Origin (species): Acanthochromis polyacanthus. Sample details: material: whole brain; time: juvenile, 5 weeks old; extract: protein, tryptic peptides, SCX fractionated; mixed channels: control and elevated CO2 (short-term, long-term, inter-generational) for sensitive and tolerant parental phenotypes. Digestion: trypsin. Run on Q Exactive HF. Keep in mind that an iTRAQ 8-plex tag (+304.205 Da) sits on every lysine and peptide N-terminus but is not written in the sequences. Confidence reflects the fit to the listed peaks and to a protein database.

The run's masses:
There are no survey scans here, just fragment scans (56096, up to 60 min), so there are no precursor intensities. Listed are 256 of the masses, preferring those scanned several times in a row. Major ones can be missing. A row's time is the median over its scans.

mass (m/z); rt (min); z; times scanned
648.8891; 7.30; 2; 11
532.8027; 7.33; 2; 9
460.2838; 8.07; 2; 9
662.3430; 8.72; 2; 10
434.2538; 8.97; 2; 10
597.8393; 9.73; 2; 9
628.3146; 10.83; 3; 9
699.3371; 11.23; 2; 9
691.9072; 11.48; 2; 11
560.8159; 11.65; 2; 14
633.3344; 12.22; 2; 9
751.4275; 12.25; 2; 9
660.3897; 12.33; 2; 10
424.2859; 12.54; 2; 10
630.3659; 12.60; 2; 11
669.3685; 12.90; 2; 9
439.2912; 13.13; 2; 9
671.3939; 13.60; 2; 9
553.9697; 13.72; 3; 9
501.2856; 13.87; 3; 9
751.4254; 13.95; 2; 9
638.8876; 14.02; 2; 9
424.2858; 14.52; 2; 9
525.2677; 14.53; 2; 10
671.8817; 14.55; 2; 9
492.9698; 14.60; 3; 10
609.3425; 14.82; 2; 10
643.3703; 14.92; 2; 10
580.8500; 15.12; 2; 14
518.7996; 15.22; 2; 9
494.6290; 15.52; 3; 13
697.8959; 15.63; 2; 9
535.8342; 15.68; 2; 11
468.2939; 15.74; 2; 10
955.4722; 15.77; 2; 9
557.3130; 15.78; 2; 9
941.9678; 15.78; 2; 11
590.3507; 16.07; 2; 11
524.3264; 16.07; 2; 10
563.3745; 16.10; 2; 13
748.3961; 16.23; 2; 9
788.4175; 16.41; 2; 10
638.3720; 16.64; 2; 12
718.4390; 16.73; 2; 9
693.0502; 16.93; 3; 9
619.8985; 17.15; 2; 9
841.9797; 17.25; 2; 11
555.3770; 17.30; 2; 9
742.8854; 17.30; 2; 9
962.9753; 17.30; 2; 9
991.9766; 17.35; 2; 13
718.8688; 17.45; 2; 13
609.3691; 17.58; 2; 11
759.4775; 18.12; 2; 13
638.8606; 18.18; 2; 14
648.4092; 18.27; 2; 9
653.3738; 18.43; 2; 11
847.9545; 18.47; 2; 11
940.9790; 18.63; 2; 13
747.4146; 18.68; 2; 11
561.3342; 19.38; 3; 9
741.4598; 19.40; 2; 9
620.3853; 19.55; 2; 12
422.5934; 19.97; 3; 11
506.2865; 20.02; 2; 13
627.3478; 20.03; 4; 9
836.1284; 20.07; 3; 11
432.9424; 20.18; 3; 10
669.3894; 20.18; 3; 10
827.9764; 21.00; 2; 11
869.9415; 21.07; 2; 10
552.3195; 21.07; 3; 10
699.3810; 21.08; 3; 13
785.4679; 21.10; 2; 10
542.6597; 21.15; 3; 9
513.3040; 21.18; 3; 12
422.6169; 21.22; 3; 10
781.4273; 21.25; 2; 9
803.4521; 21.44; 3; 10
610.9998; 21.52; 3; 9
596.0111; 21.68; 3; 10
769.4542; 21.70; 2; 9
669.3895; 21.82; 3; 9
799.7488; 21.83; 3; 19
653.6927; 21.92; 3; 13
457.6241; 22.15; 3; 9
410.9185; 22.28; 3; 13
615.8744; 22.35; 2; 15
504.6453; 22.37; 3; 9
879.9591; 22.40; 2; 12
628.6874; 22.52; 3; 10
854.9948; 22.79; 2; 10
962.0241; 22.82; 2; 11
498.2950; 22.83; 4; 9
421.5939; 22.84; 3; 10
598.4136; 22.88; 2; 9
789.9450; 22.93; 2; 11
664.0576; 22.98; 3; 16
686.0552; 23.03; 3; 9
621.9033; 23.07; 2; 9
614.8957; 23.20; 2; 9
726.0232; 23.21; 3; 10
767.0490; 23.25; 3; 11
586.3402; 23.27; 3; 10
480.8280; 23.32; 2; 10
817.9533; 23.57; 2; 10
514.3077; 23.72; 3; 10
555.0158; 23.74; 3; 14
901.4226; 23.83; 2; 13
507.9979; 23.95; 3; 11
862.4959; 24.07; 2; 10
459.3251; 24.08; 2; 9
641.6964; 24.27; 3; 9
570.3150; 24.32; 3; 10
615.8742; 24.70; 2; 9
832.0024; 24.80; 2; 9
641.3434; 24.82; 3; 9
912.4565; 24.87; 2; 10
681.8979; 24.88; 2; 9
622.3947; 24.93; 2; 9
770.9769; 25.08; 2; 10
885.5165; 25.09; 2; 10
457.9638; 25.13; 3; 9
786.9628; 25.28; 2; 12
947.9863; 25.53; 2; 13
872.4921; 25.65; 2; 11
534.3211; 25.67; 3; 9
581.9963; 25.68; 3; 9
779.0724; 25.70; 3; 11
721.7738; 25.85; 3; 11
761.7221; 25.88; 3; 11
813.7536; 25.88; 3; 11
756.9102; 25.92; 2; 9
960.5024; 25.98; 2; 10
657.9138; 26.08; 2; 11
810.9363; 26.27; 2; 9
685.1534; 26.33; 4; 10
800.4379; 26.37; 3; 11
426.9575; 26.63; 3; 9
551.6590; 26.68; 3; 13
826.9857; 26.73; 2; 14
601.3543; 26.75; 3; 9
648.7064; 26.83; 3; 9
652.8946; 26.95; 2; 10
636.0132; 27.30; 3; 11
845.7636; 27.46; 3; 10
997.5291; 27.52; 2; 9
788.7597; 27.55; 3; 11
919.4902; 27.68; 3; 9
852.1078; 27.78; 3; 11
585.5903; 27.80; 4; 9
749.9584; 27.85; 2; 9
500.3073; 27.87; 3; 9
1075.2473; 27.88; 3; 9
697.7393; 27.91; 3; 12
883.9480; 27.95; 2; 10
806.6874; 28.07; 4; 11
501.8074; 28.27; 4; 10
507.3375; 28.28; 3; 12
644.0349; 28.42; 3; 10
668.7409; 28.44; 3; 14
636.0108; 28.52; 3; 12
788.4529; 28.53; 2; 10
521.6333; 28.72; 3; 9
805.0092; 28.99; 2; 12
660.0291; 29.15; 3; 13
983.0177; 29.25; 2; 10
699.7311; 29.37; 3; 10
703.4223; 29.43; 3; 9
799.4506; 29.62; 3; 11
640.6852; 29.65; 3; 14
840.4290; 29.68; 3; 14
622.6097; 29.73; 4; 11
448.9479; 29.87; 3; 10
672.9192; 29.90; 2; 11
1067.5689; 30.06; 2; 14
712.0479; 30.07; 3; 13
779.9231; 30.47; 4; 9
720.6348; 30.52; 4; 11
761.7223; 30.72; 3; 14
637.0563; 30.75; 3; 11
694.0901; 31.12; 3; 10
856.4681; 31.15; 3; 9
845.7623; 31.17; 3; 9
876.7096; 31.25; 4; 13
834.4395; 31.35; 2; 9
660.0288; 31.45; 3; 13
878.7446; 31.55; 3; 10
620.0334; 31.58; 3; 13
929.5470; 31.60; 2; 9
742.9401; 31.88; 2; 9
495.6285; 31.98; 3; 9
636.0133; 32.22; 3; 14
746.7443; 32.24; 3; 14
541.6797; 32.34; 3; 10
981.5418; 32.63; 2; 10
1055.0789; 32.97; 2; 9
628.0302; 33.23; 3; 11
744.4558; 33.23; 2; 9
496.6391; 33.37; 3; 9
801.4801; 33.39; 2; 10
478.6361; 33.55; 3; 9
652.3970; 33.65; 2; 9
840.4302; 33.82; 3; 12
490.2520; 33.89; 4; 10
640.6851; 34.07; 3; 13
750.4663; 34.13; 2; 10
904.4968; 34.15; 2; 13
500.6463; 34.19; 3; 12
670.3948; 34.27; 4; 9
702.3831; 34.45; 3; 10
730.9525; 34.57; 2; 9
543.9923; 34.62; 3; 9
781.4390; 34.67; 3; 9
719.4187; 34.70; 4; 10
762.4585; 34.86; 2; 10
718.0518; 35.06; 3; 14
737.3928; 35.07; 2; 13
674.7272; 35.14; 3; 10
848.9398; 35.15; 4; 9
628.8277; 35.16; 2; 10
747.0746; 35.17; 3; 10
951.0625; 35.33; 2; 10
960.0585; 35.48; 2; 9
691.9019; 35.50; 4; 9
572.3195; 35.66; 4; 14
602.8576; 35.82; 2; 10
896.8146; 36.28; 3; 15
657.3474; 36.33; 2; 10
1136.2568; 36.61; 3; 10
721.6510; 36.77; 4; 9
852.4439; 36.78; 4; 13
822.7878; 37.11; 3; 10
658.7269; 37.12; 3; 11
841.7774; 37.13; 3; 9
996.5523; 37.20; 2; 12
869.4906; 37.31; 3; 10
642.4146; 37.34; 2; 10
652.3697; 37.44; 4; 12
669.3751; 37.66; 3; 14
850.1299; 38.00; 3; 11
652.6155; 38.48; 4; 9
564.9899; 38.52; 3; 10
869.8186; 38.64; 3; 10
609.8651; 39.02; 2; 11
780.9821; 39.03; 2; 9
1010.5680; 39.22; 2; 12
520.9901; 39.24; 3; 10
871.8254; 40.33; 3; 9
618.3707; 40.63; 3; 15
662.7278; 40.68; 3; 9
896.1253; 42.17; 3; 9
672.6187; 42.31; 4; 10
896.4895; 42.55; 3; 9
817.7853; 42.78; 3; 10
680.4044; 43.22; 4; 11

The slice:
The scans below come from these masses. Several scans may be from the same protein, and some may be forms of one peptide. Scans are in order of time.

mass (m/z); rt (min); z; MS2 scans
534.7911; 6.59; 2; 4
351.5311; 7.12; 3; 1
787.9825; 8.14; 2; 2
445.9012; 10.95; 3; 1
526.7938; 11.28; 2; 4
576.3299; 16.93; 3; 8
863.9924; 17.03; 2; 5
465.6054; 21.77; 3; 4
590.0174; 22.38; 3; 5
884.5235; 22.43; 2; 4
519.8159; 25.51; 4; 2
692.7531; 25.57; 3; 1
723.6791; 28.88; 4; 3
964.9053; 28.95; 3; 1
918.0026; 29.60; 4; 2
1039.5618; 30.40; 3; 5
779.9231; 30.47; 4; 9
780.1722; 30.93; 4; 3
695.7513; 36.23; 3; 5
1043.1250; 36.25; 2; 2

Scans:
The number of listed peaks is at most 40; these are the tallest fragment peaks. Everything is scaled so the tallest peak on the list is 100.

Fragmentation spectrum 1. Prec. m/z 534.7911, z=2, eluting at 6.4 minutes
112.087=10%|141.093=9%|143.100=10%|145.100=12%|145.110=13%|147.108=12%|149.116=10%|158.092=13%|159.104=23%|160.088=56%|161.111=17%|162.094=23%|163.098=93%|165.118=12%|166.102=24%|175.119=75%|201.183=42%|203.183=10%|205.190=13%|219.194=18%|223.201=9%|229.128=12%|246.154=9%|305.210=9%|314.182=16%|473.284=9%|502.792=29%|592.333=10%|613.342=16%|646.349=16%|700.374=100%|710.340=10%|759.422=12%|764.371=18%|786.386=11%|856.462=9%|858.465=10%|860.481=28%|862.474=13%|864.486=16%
Peptide candidates: {"SGM[+15.9949]NIAR": "90%"}
Labelled peaks:
immonium R-NH3	112.087
y1-NH3	158.092
y1	175.119
y2-NH3	229.128
y2	246.154
tag ion	305.210
y4	473.284
parent-CH4SO^2	502.792
y6-CH4SO	613.342
b4-CH4SO	646.349
b4	710.340

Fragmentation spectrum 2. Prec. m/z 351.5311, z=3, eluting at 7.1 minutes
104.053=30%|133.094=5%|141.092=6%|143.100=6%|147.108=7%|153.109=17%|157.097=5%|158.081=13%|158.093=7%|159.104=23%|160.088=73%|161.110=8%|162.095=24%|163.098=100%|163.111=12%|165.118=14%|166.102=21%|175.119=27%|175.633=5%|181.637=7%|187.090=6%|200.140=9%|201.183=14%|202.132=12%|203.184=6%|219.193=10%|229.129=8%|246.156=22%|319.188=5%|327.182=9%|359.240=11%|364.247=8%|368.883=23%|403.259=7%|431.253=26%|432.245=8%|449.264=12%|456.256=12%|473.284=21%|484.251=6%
Compared with scan 1, the neutral mass is about 16.00 Da lighter. Recurring here: scan 1's y1, y2 and y4.
Peptide candidates: {"SGMNIAR": "99%"}
Labelled peaks:
immonium M	104.053
y1-NH3	158.093
y1	175.119
y2-NH3	229.129
y2	246.156
y3	359.240
a1	364.247
b2-H2O	431.253
b2	449.264
y4-NH3	456.256
y4	473.284

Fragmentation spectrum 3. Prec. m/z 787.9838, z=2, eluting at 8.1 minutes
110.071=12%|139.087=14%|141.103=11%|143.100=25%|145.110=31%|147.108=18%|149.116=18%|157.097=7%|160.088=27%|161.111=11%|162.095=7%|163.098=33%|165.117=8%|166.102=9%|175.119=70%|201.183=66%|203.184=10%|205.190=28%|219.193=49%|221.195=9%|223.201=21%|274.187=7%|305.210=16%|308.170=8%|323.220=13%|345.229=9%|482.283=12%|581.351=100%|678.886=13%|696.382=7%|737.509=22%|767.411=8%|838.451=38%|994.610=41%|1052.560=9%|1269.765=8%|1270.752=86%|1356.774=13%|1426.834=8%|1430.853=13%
Peptide candidates: {"KAADVHAVR": "99%"}
Labelled peaks:
immonium H	110.071
y1	175.119
y2	274.187
tag ion	305.210
internal VHA	308.170
y3	345.229
y4	482.283
y5	581.351
y6	696.382
b1	737.509
y7	767.411
y8	838.451
b4	994.610

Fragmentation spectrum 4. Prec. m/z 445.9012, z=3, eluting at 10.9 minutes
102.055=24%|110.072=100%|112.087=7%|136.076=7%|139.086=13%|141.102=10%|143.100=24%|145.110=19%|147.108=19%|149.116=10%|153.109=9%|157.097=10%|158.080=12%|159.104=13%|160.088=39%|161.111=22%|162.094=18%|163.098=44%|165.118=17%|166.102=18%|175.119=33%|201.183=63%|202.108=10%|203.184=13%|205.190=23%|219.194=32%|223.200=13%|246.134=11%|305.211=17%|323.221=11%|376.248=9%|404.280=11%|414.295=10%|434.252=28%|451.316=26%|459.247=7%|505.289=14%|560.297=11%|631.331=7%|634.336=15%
Peptide candidates: {"EAEAATFHR": "99%"}
Labelled peaks:
immonium E	102.055
immonium H	110.072
immonium R-NH3	112.087
y1	175.119
tag ion	305.211
b1	434.252
y3	459.247
b2	505.289
y4	560.297
y5	631.331
b3	634.336

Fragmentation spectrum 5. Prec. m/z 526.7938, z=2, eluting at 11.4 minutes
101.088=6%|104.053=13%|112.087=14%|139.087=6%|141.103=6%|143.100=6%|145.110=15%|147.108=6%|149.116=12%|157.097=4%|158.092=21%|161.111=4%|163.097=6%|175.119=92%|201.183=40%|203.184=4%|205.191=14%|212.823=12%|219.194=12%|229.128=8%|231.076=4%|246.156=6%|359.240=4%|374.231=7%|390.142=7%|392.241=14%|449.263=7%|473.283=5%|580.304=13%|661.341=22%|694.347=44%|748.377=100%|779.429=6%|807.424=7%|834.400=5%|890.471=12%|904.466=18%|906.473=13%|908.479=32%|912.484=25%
The same neutral mass as scan 2, at another charge, but 4 min later. The peaks in common include that scan's b2, y1, y2, y3 and y4.
Peptide candidates: {"SGMNIAR": "99%"}
Labelled peaks:
immonium M	104.053
immonium R-NH3	112.087
y1-NH3	158.092
y1	175.119
y2-NH3	229.128
y2	246.156
y3	359.240
b1	392.241
b2	449.263
y4	473.283
b3	580.304
y6	661.341
b4	694.347
b5	807.424

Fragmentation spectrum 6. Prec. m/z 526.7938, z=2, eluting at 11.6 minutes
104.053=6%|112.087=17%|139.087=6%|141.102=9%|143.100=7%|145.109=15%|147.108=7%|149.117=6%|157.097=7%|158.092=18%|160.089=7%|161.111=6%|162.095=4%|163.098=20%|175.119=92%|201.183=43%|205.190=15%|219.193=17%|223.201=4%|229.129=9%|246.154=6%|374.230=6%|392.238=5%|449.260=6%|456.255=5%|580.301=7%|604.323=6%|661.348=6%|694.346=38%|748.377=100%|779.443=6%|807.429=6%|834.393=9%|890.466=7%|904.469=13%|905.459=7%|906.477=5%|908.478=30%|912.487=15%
The same precursor as scan 5 and at about the same time. Shared peaks include that scan's b1, b2, b3, b4, b5, y1, y2 and y6.
Peptide candidates: {"SGMNIAR": "99%"}
Labelled peaks:
immonium M	104.053
immonium R-NH3	112.087
y1-NH3	158.092
y1	175.119
y2-NH3	229.129
y2	246.154
b1	392.238
b2	449.260
y4-NH3	456.255
b3	580.301
y5	604.323
y6	661.348
b4	694.346
b5	807.429

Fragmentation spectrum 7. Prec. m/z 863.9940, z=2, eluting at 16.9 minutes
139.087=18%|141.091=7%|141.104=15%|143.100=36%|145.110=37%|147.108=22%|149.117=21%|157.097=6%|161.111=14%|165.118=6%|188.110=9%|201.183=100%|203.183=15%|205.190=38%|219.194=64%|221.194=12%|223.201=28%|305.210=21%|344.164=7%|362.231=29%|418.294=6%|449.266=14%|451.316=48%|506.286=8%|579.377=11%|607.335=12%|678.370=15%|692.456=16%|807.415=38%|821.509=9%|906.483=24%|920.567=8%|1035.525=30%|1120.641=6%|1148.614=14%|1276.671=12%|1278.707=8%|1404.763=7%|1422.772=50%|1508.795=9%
Peptide candidates: {"GSGTAEVELQK": "99%"}
Labelled peaks:
tag ion	305.210
b1	362.231
b2	449.266
y1	451.316
b3	506.286
y2	579.377
b4	607.335
b5	678.370
y3	692.456
b6	807.415
y4	821.509
b7	906.483
y5	920.567
b8	1035.525
y7	1120.641
b9	1148.614
b10	1276.671
y9	1278.707

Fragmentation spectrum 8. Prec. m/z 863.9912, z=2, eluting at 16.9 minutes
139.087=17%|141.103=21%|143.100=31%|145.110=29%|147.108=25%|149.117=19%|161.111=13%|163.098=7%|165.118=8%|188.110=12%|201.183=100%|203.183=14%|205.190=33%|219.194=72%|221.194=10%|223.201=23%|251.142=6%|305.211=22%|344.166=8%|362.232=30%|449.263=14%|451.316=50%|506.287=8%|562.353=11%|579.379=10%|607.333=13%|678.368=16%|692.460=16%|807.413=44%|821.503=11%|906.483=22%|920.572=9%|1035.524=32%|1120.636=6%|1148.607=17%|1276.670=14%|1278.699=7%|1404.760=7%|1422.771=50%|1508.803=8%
Same precursor as scan 7 and at about the same time. The peaks in common include that scan's b10, y1, y2, y3, y4, y5, y7 and y9.
Peptide candidates: {"GSGTAEVELQK": "99%"}
Labelled peaks:
tag ion	305.211
b1	362.232
b2	449.263
y1	451.316
b3	506.287
y2-NH3	562.353
y2	579.379
b4	607.333
b5	678.368
y3	692.460
b6	807.413
y4	821.503
b7	906.483
y5	920.572
b8	1035.524
y7	1120.636
b9	1148.607
b10	1276.670
y9	1278.699

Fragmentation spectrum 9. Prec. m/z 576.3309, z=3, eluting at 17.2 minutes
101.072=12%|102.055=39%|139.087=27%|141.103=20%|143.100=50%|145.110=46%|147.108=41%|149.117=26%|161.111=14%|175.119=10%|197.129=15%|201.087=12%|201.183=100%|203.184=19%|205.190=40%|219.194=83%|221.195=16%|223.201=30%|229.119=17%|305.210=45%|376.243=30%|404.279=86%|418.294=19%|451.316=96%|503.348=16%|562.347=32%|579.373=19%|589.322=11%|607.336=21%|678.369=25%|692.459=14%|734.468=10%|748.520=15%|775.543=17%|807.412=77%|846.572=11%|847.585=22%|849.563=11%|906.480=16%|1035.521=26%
Same neutral mass as scan 7, in a different charge state and at about the same time. Shared peaks include scan 7's b4, b5, b6, b7, b8, y1, y2 and y3.
Peptide candidates: {"GSGTAEVELQK": "99%"}
Labelled peaks:
immonium Q	101.072
immonium E	102.055
tag ion	305.210
y1	451.316
y2-NH3	562.347
y2	579.373
b4-H2O	589.322
b4	607.336
b5	678.369
y3	692.459
b6	807.412
b7	906.480
b8	1035.521

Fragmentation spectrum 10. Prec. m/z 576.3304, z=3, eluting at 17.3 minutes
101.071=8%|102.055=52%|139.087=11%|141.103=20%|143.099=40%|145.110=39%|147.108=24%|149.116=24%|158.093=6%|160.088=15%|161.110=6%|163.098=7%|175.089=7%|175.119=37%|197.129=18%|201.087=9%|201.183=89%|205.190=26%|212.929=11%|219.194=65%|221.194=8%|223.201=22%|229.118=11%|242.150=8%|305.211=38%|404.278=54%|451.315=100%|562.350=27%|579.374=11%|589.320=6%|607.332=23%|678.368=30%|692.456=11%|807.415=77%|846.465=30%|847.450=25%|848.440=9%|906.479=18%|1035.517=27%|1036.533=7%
Same precursor as scan 9 and at about the same time. Shared peaks include scan 9's b4, b5, b6, b7, b8, y1, y2 and y3.
Peptide candidates: {"GSGTAEVELQK": "99%"}
Labelled peaks:
immonium Q	101.071
immonium E	102.055
tag ion	305.211
y1	451.315
y2-NH3	562.350
y2	579.374
b4-H2O	589.320
b4	607.332
b5	678.368
y3	692.456
b6	807.415
b7	906.479
b8	1035.517

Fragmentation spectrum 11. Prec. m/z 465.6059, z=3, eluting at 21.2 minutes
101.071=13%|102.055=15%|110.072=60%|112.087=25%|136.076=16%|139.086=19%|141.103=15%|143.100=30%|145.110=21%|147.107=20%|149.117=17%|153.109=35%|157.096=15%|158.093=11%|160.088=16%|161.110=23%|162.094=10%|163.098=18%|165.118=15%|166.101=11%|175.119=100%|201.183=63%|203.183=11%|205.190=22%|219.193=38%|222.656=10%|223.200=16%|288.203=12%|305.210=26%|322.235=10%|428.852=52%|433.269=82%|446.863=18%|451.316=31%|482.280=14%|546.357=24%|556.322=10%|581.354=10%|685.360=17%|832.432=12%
Peptide candidates: {"QLFEELRR": "99%"}
Labelled peaks:
immonium Q	101.071
immonium E	102.055
immonium R-NH3	112.087
y1-NH3	158.093
y1	175.119
y3^2	222.656
tag ion	305.210
b1	433.269
b2	546.357
y4-NH3	556.322
y5-NH3	685.360
y6-NH3	832.432

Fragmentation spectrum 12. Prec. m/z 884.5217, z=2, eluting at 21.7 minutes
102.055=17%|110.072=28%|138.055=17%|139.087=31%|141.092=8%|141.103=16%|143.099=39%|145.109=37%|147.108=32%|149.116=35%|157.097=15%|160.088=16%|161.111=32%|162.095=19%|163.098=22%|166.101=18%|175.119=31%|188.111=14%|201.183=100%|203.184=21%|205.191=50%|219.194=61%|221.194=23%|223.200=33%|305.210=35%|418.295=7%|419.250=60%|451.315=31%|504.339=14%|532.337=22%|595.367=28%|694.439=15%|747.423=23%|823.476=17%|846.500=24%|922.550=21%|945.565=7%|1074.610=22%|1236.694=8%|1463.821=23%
Peptide candidates: {"NITNVVEVGSK": "99%"}
Labelled peaks:
immonium E	102.055
tag ion	305.210
b1	419.250
y1	451.315
a2	504.339
b2	532.337
y3	595.367
y4	694.439
b4	747.423
y5	823.476
b5	846.500
y6	922.550
b6	945.565
b7	1074.610
y9	1236.694

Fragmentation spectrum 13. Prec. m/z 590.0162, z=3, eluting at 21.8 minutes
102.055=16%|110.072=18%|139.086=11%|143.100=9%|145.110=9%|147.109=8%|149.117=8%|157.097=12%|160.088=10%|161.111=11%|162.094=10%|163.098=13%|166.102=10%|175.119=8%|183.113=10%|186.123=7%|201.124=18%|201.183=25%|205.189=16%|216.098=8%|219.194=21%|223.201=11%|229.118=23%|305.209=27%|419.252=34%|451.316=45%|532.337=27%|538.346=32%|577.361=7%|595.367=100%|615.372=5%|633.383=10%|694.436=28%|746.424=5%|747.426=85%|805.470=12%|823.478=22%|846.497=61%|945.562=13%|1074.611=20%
Same neutral mass as scan 12, at another charge and at about the same time. The peaks in common include scan 12's b4, b5, b6, b7, y1, y3, y4 and y5.
Peptide candidates: {"NITNVVEVGSK": "99%"}
Labelled peaks:
immonium E	102.055
internal VG	157.097
internal VE-CO	201.124
internal TN	216.098
internal VE	229.118
tag ion	305.209
b1	419.252
y1	451.316
b2	532.337
y2	538.346
y3-H2O	577.361
y3	595.367
b3-H2O	615.372
b3	633.383
y4	694.436
b4	747.426
y5-H2O	805.470
y5	823.478
b5	846.497
b6	945.562
b7	1074.611

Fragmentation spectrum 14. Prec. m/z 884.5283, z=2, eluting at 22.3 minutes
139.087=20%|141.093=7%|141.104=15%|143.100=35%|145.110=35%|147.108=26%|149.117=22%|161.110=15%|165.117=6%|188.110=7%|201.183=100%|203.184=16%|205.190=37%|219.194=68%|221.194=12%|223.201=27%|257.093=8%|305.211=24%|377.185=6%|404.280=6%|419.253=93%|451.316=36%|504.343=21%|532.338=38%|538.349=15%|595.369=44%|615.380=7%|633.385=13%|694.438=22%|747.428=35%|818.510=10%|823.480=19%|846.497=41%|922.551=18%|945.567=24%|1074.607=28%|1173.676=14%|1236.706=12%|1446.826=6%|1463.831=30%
The same precursor as scan 12. The peaks in common include scan 12's b6, b7, y1, y3, y4, y5, y6 and y9.
Peptide candidates: {"NITNVVEVGSK": "99%"}
Labelled peaks:
tag ion	305.211
b1	419.253
y1	451.316
a2	504.343
b2	532.338
y2	538.349
y3	595.369
b3-H2O	615.380
b3	633.385
y4	694.438
b4	747.428
y5	823.480
b5	846.497
y6	922.551
b6	945.567
b7	1074.607
b8	1173.676
y9	1236.706

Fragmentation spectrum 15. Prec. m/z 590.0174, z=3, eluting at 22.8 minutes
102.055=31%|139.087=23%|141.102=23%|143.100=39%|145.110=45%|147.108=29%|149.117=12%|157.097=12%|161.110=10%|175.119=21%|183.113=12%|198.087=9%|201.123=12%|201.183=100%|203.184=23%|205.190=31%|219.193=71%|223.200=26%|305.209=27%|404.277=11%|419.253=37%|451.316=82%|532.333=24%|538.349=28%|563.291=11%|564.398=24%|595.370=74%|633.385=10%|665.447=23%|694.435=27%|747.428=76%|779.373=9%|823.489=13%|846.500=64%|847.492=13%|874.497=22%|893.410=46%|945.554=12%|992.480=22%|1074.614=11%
Same neutral mass as scan 12, at another charge. The peaks in common include scan 12's b4, b5, b6, b7, y1, y3, y4 and y5.
Peptide candidates: {"NITNVVEVGSK": "99%"}
Labelled peaks:
immonium E	102.055
tag ion	305.209
b1	419.253
y1	451.316
b2	532.333
y2	538.349
y3	595.370
b3	633.385
y4	694.435
b4	747.428
y5	823.489
b5	846.500
b6	945.554
b7	1074.614

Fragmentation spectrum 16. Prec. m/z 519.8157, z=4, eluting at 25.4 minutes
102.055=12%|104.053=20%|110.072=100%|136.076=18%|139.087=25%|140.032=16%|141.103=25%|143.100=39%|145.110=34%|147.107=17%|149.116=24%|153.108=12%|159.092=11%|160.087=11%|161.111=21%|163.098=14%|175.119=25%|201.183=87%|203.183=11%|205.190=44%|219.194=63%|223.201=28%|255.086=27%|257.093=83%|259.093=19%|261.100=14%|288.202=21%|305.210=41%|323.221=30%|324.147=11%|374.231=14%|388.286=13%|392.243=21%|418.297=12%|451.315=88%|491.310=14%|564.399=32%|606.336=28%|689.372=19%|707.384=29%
Peptide candidates: {"SVDTLKEMIK": "99%"}
Labelled peaks:
immonium E	102.055
immonium M	104.053
tag ion	305.210
b1	392.243
y1	451.315
b2	491.310
y2	564.399
b3	606.336
b4-H2O	689.372
b4	707.384

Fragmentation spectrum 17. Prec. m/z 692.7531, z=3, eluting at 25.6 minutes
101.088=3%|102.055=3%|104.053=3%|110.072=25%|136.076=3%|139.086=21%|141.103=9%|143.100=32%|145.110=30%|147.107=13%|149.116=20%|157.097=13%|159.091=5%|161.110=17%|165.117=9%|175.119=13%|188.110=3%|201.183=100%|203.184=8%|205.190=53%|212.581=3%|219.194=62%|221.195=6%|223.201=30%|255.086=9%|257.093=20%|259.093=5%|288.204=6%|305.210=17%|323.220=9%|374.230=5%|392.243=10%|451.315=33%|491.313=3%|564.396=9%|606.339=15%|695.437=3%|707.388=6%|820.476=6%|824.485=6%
Same neutral mass as scan 16, in a different charge state and at about the same time. Shared peaks include scan 16's b1, b2, b3, b4, y1 and y2.
Peptide candidates: {"SVDTLKEMIK": "90%"}
Labelled peaks:
immonium E	102.055
immonium M	104.053
tag ion	305.210
b1	392.243
y1	451.315
b2	491.313
y2	564.396
b3	606.339
y3	695.437
b4	707.388
b5	820.476
y4	824.485

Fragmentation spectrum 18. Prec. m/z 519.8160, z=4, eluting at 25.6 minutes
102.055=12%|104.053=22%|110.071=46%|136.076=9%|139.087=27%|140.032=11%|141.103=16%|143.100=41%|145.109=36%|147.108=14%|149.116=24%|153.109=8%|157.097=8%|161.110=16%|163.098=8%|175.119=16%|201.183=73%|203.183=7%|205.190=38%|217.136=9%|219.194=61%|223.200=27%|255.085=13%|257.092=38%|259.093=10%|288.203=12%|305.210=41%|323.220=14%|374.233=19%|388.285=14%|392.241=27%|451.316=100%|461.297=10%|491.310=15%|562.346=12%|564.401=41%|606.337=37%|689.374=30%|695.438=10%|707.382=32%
Same precursor as scan 16 and at about the same time. Recurring here: scan 16's b1, b2, b3, b4, y1 and y2.
Peptide candidates: {"SVDTLKEMIK": "99%"}
Labelled peaks:
immonium E	102.055
immonium M	104.053
tag ion	305.210
b1	392.241
y1	451.316
b2	491.310
y2	564.401
b3	606.337
b4-H2O	689.374
y3	695.438
b4	707.382

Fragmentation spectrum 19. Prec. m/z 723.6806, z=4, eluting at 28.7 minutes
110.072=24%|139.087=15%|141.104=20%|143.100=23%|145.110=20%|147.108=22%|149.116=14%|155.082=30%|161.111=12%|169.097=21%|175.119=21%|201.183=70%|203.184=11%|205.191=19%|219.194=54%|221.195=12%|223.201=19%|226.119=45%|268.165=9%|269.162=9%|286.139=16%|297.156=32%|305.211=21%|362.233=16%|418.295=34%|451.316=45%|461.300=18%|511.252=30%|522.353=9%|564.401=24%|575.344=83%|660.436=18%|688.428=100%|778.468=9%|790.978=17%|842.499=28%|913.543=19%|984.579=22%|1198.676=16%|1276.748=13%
Peptide candidates: {"GVNLPGAAVDLPAVSDKDIK": "99%"}
Labelled peaks:
internal PGA	226.119
internal LPG	268.165
internal AVD	286.139
internal PGAA	297.156
tag ion	305.211
b1	362.233
y1	451.316
b2	461.300
internal PGAAVD	511.252
y2	564.401
b3	575.344
a4	660.436
b4	688.428
y9^2	790.978
b6	842.499
b7	913.543
b8	984.579
b10	1198.676

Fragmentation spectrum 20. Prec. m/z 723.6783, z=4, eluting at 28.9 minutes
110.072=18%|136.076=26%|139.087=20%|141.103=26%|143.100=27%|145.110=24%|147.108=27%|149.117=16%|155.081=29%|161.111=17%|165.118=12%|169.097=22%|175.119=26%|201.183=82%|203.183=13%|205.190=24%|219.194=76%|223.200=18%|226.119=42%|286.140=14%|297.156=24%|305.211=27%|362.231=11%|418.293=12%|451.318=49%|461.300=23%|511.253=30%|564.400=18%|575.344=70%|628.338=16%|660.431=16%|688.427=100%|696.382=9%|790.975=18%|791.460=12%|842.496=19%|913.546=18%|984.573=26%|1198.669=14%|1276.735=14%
The same precursor as scan 19 and at about the same time. Recurring here: that scan's b4, b6, b7, b8, b10, y1, y2 and y9^2.
Peptide candidates: {"GVNLPGAAVDLPAVSDKDIK": "99%"}
Labelled peaks:
internal PGA	226.119
internal AVD	286.140
internal PGAA	297.156
tag ion	305.211
b1	362.231
y1	451.318
b2	461.300
internal PGAAVD	511.253
y2	564.400
b3	575.344
a4	660.431
b4	688.427
y9^2	790.975
b6	842.496
b7	913.546
b8	984.573
b10	1198.669

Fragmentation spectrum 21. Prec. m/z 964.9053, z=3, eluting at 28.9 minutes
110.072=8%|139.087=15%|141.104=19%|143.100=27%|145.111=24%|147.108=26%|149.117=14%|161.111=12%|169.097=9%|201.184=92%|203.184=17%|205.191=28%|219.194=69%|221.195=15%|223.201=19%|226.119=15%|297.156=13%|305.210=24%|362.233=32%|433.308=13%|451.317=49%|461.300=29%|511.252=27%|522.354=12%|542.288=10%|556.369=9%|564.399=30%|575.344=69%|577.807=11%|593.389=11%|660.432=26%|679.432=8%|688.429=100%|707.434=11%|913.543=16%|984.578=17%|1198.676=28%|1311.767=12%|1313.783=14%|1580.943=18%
Peptide candidates: {"GVNLPGAAVDLPAVSDKDIK with an M+1 precursor": "99%"}
Labelled peaks:
internal PA-CO	141.104
internal PA	169.097
internal PGA	226.119
internal PGAA	297.156
tag ion	305.210
b1	362.233
a2	433.308
y1	451.317
b2	461.300
internal PGAAVD	511.252
y4^2	556.369
y2	564.399
b3	575.344
a4	660.432
y3	679.432
b4	688.429
b7	913.543
b8	984.578
b10	1198.676
b11	1311.767
y6	1313.783
y9	1580.943

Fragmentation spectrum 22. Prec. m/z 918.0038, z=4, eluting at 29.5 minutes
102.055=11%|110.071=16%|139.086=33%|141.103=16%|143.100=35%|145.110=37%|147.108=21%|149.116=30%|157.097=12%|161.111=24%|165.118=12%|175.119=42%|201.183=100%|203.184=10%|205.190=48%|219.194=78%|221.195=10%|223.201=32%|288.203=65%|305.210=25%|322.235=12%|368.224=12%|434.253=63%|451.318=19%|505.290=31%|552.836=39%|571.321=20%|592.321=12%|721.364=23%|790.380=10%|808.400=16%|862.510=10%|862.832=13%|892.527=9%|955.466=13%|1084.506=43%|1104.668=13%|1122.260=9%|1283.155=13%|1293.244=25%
Peptide candidates: {"EASESFEPGSIQYRPIGIALDTKGPEIR": "90%"}
Labelled peaks:
immonium E	102.055
y1	175.119
y2	288.203
tag ion	305.210
b1	434.253
b2	505.290
y7^2	552.836
y5	571.321
b3	592.321
b4	721.364
b5-H2O	790.380
b5	808.400
y14^2	892.527
b6	955.466
b7	1084.506
y7	1104.668
b21^2	1283.155
y21^2	1293.244

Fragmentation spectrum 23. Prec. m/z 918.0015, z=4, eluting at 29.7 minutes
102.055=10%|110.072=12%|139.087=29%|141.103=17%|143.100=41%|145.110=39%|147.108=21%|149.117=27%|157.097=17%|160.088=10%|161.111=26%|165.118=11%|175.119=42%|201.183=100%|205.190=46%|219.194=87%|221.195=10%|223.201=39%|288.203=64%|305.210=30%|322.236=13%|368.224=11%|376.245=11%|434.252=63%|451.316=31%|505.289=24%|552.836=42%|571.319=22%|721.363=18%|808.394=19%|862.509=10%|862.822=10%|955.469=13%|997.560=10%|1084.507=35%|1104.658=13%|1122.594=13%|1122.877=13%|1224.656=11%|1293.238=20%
Same precursor as scan 22 and at about the same time. The peaks in common include that scan's b6, b7, y1, y2, y5, y7, y7^2 and y21^2.
Peptide candidates: {"EASESFEPGSIQYRPIGIALDTKGPEIR": "90%"}
Labelled peaks:
immonium E	102.055
y1	175.119
y2	288.203
tag ion	305.210
b1	434.252
b2	505.289
y7^2	552.836
y5	571.319
b4	721.363
b5	808.394
y21^3	862.509
b6	955.469
b7	1084.507
y7	1104.658
y21^2	1293.238

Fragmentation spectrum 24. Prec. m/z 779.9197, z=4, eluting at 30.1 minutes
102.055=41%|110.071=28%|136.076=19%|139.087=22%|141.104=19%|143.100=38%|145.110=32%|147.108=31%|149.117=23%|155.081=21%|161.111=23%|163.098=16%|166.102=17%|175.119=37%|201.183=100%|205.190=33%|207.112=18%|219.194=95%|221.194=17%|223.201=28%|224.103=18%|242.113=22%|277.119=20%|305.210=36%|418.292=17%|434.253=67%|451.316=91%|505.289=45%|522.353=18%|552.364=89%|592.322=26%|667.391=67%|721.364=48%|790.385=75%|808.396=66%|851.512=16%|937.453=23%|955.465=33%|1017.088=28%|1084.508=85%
Relative to scan 23, this peptide measures about 552.33 Da lighter. Shared peaks include that scan's b1, b2, b4, b5, b6 and b7. Moved by the same mass, divided by the ion's charge: that scan's y21^2 to 1017.088 (y16^2 here).
Peptide candidates: {"EASESFEPGSIQYRPIGIALDTK": "99%"}
Labelled peaks:
immonium E	102.055
immonium Y	136.076
internal PG	155.081
internal PGS-H2O	224.103
internal PGS	242.113
internal FE	277.119
tag ion	305.210
b1	434.253
y1	451.316
b2	505.289
y2	552.364
b3	592.322
y3	667.391
b4	721.364
b5-H2O	790.385
b5	808.396
y5	851.512
b6-H2O	937.453
b6	955.465
y16^2	1017.088
b7	1084.508

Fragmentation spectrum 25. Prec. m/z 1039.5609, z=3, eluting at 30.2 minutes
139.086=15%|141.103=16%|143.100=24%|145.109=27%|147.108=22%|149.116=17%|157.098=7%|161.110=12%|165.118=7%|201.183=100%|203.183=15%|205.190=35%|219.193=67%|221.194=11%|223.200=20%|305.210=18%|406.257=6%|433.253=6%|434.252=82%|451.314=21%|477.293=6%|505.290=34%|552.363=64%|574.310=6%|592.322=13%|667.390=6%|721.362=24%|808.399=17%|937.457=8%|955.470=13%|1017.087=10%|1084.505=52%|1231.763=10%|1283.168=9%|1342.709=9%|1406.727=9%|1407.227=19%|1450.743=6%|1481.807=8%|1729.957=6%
Same neutral mass as scan 24, in a different charge state and at about the same time. Shared peaks include scan 24's b4, b5, b6, b7, y1, y2, y3 and y16^2.
Peptide candidates: {"EASESFEPGSIQYRPIGIALDTK": "99%"}
Labelled peaks:
tag ion	305.210
a1	406.257
b1	434.252
y1	451.314
a2	477.293
b2	505.290
y2	552.363
b3-H2O	574.310
b3	592.322
y3	667.390
b4	721.362
b5	808.399
b6-H2O	937.457
b6	955.470
y16^2	1017.087
b7	1084.505
y9	1231.763
b21^2	1283.168

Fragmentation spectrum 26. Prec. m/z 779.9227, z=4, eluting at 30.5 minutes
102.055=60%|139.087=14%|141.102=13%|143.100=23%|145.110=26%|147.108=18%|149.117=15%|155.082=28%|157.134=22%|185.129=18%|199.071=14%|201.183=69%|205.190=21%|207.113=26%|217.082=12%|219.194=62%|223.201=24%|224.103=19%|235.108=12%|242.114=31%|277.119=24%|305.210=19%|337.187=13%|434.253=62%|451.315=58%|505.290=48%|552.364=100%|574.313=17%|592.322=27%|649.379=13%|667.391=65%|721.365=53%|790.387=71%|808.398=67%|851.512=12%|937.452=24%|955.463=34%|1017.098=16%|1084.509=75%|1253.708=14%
Same neutral mass as scan 25, at another charge and at about the same time. Recurring here: scan 25's b3, b4, b5, b6, b7, y1, y2 and y3.
Peptide candidates: {"EASESFEPGSIQYRPIGIALDTK": "99%"}
Labelled peaks:
immonium E	102.055
internal PG	155.082
internal IA-CO	157.134
internal IA	185.129
internal SE-H2O	199.071
internal SF-CO	207.113
internal SE	217.082
internal PGS-H2O	224.103
internal SF	235.108
internal PGS	242.114
internal FE	277.119
tag ion	305.210
b1	434.253
y1	451.315
b2	505.290
y2	552.364
b3-H2O	574.313
b3	592.322
y3-H2O	649.379
y3	667.391
b4	721.365
b5-H2O	790.387
b5	808.398
y5	851.512
b6-H2O	937.452
b6	955.463
b7	1084.509

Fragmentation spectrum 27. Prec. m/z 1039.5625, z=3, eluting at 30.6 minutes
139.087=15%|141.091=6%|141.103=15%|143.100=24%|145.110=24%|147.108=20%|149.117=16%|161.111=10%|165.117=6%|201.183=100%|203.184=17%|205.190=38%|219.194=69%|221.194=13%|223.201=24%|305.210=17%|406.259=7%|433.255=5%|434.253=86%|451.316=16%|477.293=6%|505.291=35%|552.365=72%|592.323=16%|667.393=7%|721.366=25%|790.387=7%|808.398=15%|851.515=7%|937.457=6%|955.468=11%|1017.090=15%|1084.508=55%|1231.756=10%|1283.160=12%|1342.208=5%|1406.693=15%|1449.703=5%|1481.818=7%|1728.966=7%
Same neutral mass as scan 26, in a different charge state and at about the same time. Shared peaks include scan 26's b4, b5, b6, b7, y1, y2, y3 and y5.
Peptide candidates: {"EASESFEPGSIQYRPIGIALDTK": "99%"}
Labelled peaks:
tag ion	305.210
a1	406.259
b1	434.253
y1	451.316
a2	477.293
b2	505.291
y2	552.365
b3	592.323
y3	667.393
b4	721.366
b5-H2O	790.387
b5	808.398
y5	851.515
b6-H2O	937.457
b6	955.468
y16^2	1017.090
b7	1084.508
y9	1231.756
b21^2	1283.160
y22^2	1342.208

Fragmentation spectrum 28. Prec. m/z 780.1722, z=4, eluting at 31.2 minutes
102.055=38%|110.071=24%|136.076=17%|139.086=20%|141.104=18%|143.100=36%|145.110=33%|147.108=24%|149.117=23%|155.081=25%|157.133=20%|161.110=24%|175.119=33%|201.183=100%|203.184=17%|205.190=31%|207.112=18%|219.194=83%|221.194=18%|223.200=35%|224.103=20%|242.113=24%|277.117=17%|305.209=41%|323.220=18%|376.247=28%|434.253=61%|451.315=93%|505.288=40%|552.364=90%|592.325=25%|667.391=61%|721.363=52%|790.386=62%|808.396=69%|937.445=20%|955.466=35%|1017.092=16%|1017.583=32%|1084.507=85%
Peptide candidates: {"EASESFEPGSIQYRPIGIALDTK with an M+1 precursor": "85%"}
Labelled peaks:
immonium E	102.055
immonium Y	136.076
internal PG	155.081
internal PGS-H2O	224.103
internal PGS	242.113
internal FE	277.117
tag ion	305.209
b1	434.253
y1	451.315
b2	505.288
y2	552.364
b3	592.325
y3	667.391
b4	721.363
b5-H2O	790.386
b5	808.396
b6-H2O	937.445
b6	955.466
y16^2	1017.092
b7	1084.507

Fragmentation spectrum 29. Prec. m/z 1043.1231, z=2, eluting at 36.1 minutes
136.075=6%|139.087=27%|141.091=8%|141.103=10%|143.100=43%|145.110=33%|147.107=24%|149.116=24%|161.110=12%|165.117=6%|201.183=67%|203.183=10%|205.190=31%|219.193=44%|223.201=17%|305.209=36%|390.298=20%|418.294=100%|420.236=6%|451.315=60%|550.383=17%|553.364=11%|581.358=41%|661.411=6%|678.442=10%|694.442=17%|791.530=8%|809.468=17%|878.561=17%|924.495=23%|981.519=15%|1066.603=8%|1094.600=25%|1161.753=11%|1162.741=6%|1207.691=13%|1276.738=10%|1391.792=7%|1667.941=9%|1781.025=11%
Peptide candidates: {"IYIDDGLISLQVK": "99%"}
Labelled peaks:
immonium Y	136.075
tag ion	305.209
a1	390.298
b1	418.294
y1	451.315
y2	550.383
a2	553.364
b2	581.358
y3-NH3	661.411
y3	678.442
b3	694.442
y4	791.530
b4	809.468
y5	878.561
b5	924.495
b6	981.519
a7	1066.603
b7	1094.600
y8	1161.753
b8	1207.691
y10	1391.792
y12	1667.941

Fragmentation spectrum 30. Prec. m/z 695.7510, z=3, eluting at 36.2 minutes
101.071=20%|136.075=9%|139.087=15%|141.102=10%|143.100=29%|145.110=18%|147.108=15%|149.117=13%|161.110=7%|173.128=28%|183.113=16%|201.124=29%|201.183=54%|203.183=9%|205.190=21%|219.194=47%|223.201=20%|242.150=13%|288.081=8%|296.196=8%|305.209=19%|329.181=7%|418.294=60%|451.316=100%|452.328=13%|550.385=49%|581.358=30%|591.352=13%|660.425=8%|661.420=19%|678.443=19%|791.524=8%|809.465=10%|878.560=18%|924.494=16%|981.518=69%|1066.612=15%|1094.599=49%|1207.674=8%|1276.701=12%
Same neutral mass as scan 29, in a different charge state and at about the same time. Shared peaks include scan 29's b6, b7, b8, y1, y2, y3, y4 and y5.
Peptide candidates: {"IYIDDGLISLQVK": "99%"}
Labelled peaks:
immonium Q	101.071
immonium Y	136.075
internal IS-CO	173.128
internal IS-H2O	183.113
internal IS	201.124
internal LQ	242.150
internal DDG	288.081
tag ion	305.209
internal SLQ	329.181
b1	418.294
y1	451.316
y2	550.385
b2	581.358
y3-NH3	661.420
y3	678.443
y4	791.524
b4	809.465
y5	878.560
b5	924.494
b6	981.518
b7	1094.599
b8	1207.674
b9-H2O	1276.701

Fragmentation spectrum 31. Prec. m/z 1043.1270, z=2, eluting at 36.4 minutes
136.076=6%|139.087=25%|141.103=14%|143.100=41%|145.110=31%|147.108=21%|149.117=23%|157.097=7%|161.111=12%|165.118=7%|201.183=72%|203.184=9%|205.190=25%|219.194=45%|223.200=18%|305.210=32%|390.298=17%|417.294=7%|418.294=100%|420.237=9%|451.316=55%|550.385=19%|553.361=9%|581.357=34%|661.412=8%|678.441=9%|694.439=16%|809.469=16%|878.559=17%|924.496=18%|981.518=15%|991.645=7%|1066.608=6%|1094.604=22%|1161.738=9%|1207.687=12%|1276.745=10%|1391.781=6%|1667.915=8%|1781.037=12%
Same precursor as scan 29 and at about the same time. Shared peaks include scan 29's b7, b8, y1, y2, y3, y5, y8 and y10.
Peptide candidates: {"IYIDDGLISLQVK": "99%"}
Labelled peaks:
immonium Y	136.076
tag ion	305.210
a1	390.298
b1	418.294
y1	451.316
y2	550.385
a2	553.361
b2	581.357
y3-NH3	661.412
y3	678.441
b3	694.439
b4	809.469
y5	878.559
b5	924.496
b6	981.518
y6	991.645
a7	1066.608
b7	1094.604
y8	1161.738
b8	1207.687
y10	1391.781

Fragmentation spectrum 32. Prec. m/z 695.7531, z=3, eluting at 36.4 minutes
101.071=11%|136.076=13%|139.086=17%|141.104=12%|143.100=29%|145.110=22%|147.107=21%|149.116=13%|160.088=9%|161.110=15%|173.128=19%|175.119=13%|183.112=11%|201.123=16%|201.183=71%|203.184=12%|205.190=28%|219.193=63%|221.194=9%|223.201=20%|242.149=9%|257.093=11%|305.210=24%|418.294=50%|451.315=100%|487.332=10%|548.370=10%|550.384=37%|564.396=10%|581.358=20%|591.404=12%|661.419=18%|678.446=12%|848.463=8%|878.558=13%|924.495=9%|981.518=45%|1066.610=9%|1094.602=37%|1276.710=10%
The same neutral mass as scan 31, in a different charge state and at about the same time. The peaks in common include that scan's b2, b5, b6, b7, y1, y2, y3 and y5.
Peptide candidates: {"IYIDDGLISLQVK": "99%"}
Labelled peaks:
immonium Q	101.071
immonium Y	136.076
internal IS-CO	173.128
internal IS-H2O	183.112
internal IS	201.123
internal LQ	242.149
tag ion	305.210
b1	418.294
y1	451.315
y2	550.384
b2	581.358
y3-NH3	661.419
y3	678.446
y5	878.558
b5	924.495
b6	981.518
a7	1066.610
b7	1094.602
b9-H2O	1276.710

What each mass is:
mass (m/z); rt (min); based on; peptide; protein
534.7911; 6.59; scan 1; SGM[+15.9949]NIAR; Pyruvate kinase (A0A3Q1FJB1)
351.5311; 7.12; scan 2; SGMNIAR; Pyruvate kinase (A0A3Q1FJB1)
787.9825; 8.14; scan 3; KAADVHAVR; Pyruvate kinase (A0A3Q1FJB1)
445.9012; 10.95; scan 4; EAEAATFHR; a variant or close relative of Pyruvate kinase (A0A3Q1FJB1)
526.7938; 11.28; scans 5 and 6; SGMNIAR; Pyruvate kinase (A0A3Q1FJB1)
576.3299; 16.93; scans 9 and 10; GSGTAEVELQK; Pyruvate kinase (A0A3Q1FJB1)
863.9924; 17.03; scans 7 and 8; GSGTAEVELQK; Pyruvate kinase (A0A3Q1FJB1)
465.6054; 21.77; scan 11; QLFEELRR; a variant or close relative of Pyruvate kinase (A0A3Q1FJB1)
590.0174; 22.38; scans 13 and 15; NITNVVEVGSK; Pyruvate kinase (A0A3Q1FJB1)
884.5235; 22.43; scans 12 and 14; NITNVVEVGSK; Pyruvate kinase (A0A3Q1FJB1)
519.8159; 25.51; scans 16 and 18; SVDTLKEMIK; Pyruvate kinase (A0A3Q1FJB1)
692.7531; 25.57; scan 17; SVDTLKEMIK; Pyruvate kinase (A0A3Q1FJB1)
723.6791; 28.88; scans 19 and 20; GVNLPGAAVDLPAVSDKDIK; Pyruvate kinase (A0A3Q1FJB1)
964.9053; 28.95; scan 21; GVNLPGAAVDLPAVSDKDIK with an M+1 precursor; Pyruvate kinase (A0A3Q1FJB1)
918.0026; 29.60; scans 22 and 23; EASESFEPGSIQYRPIGIALDTKGPEIR; Pyruvate kinase (A0A3Q1FJB1)
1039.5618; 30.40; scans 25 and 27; EASESFEPGSIQYRPIGIALDTK; Pyruvate kinase (A0A3Q1FJB1)
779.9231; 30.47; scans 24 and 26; EASESFEPGSIQYRPIGIALDTK; Pyruvate kinase (A0A3Q1FJB1)
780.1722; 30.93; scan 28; EASESFEPGSIQYRPIGIALDTK with an M+1 precursor; Pyruvate kinase (A0A3Q1FJB1)
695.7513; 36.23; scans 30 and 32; IYIDDGLISLQVK; Pyruvate kinase (A0A3Q1FJB1)
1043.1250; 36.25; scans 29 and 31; IYIDDGLISLQVK; Pyruvate kinase (A0A3Q1FJB1)

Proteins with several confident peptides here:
- Scans 1, 2, 3, 4, 5, 6, 7, 8, 9, 10, 11, 12, 13, 14, 15, 16, 17, 18, 19, 20, 21, 22, 23, 24, 25, 26, 27, 28, 29, 30, 31 and 32: 11 peptides of Pyruvate kinase (A0A3Q1FJB1) or of its close relatives.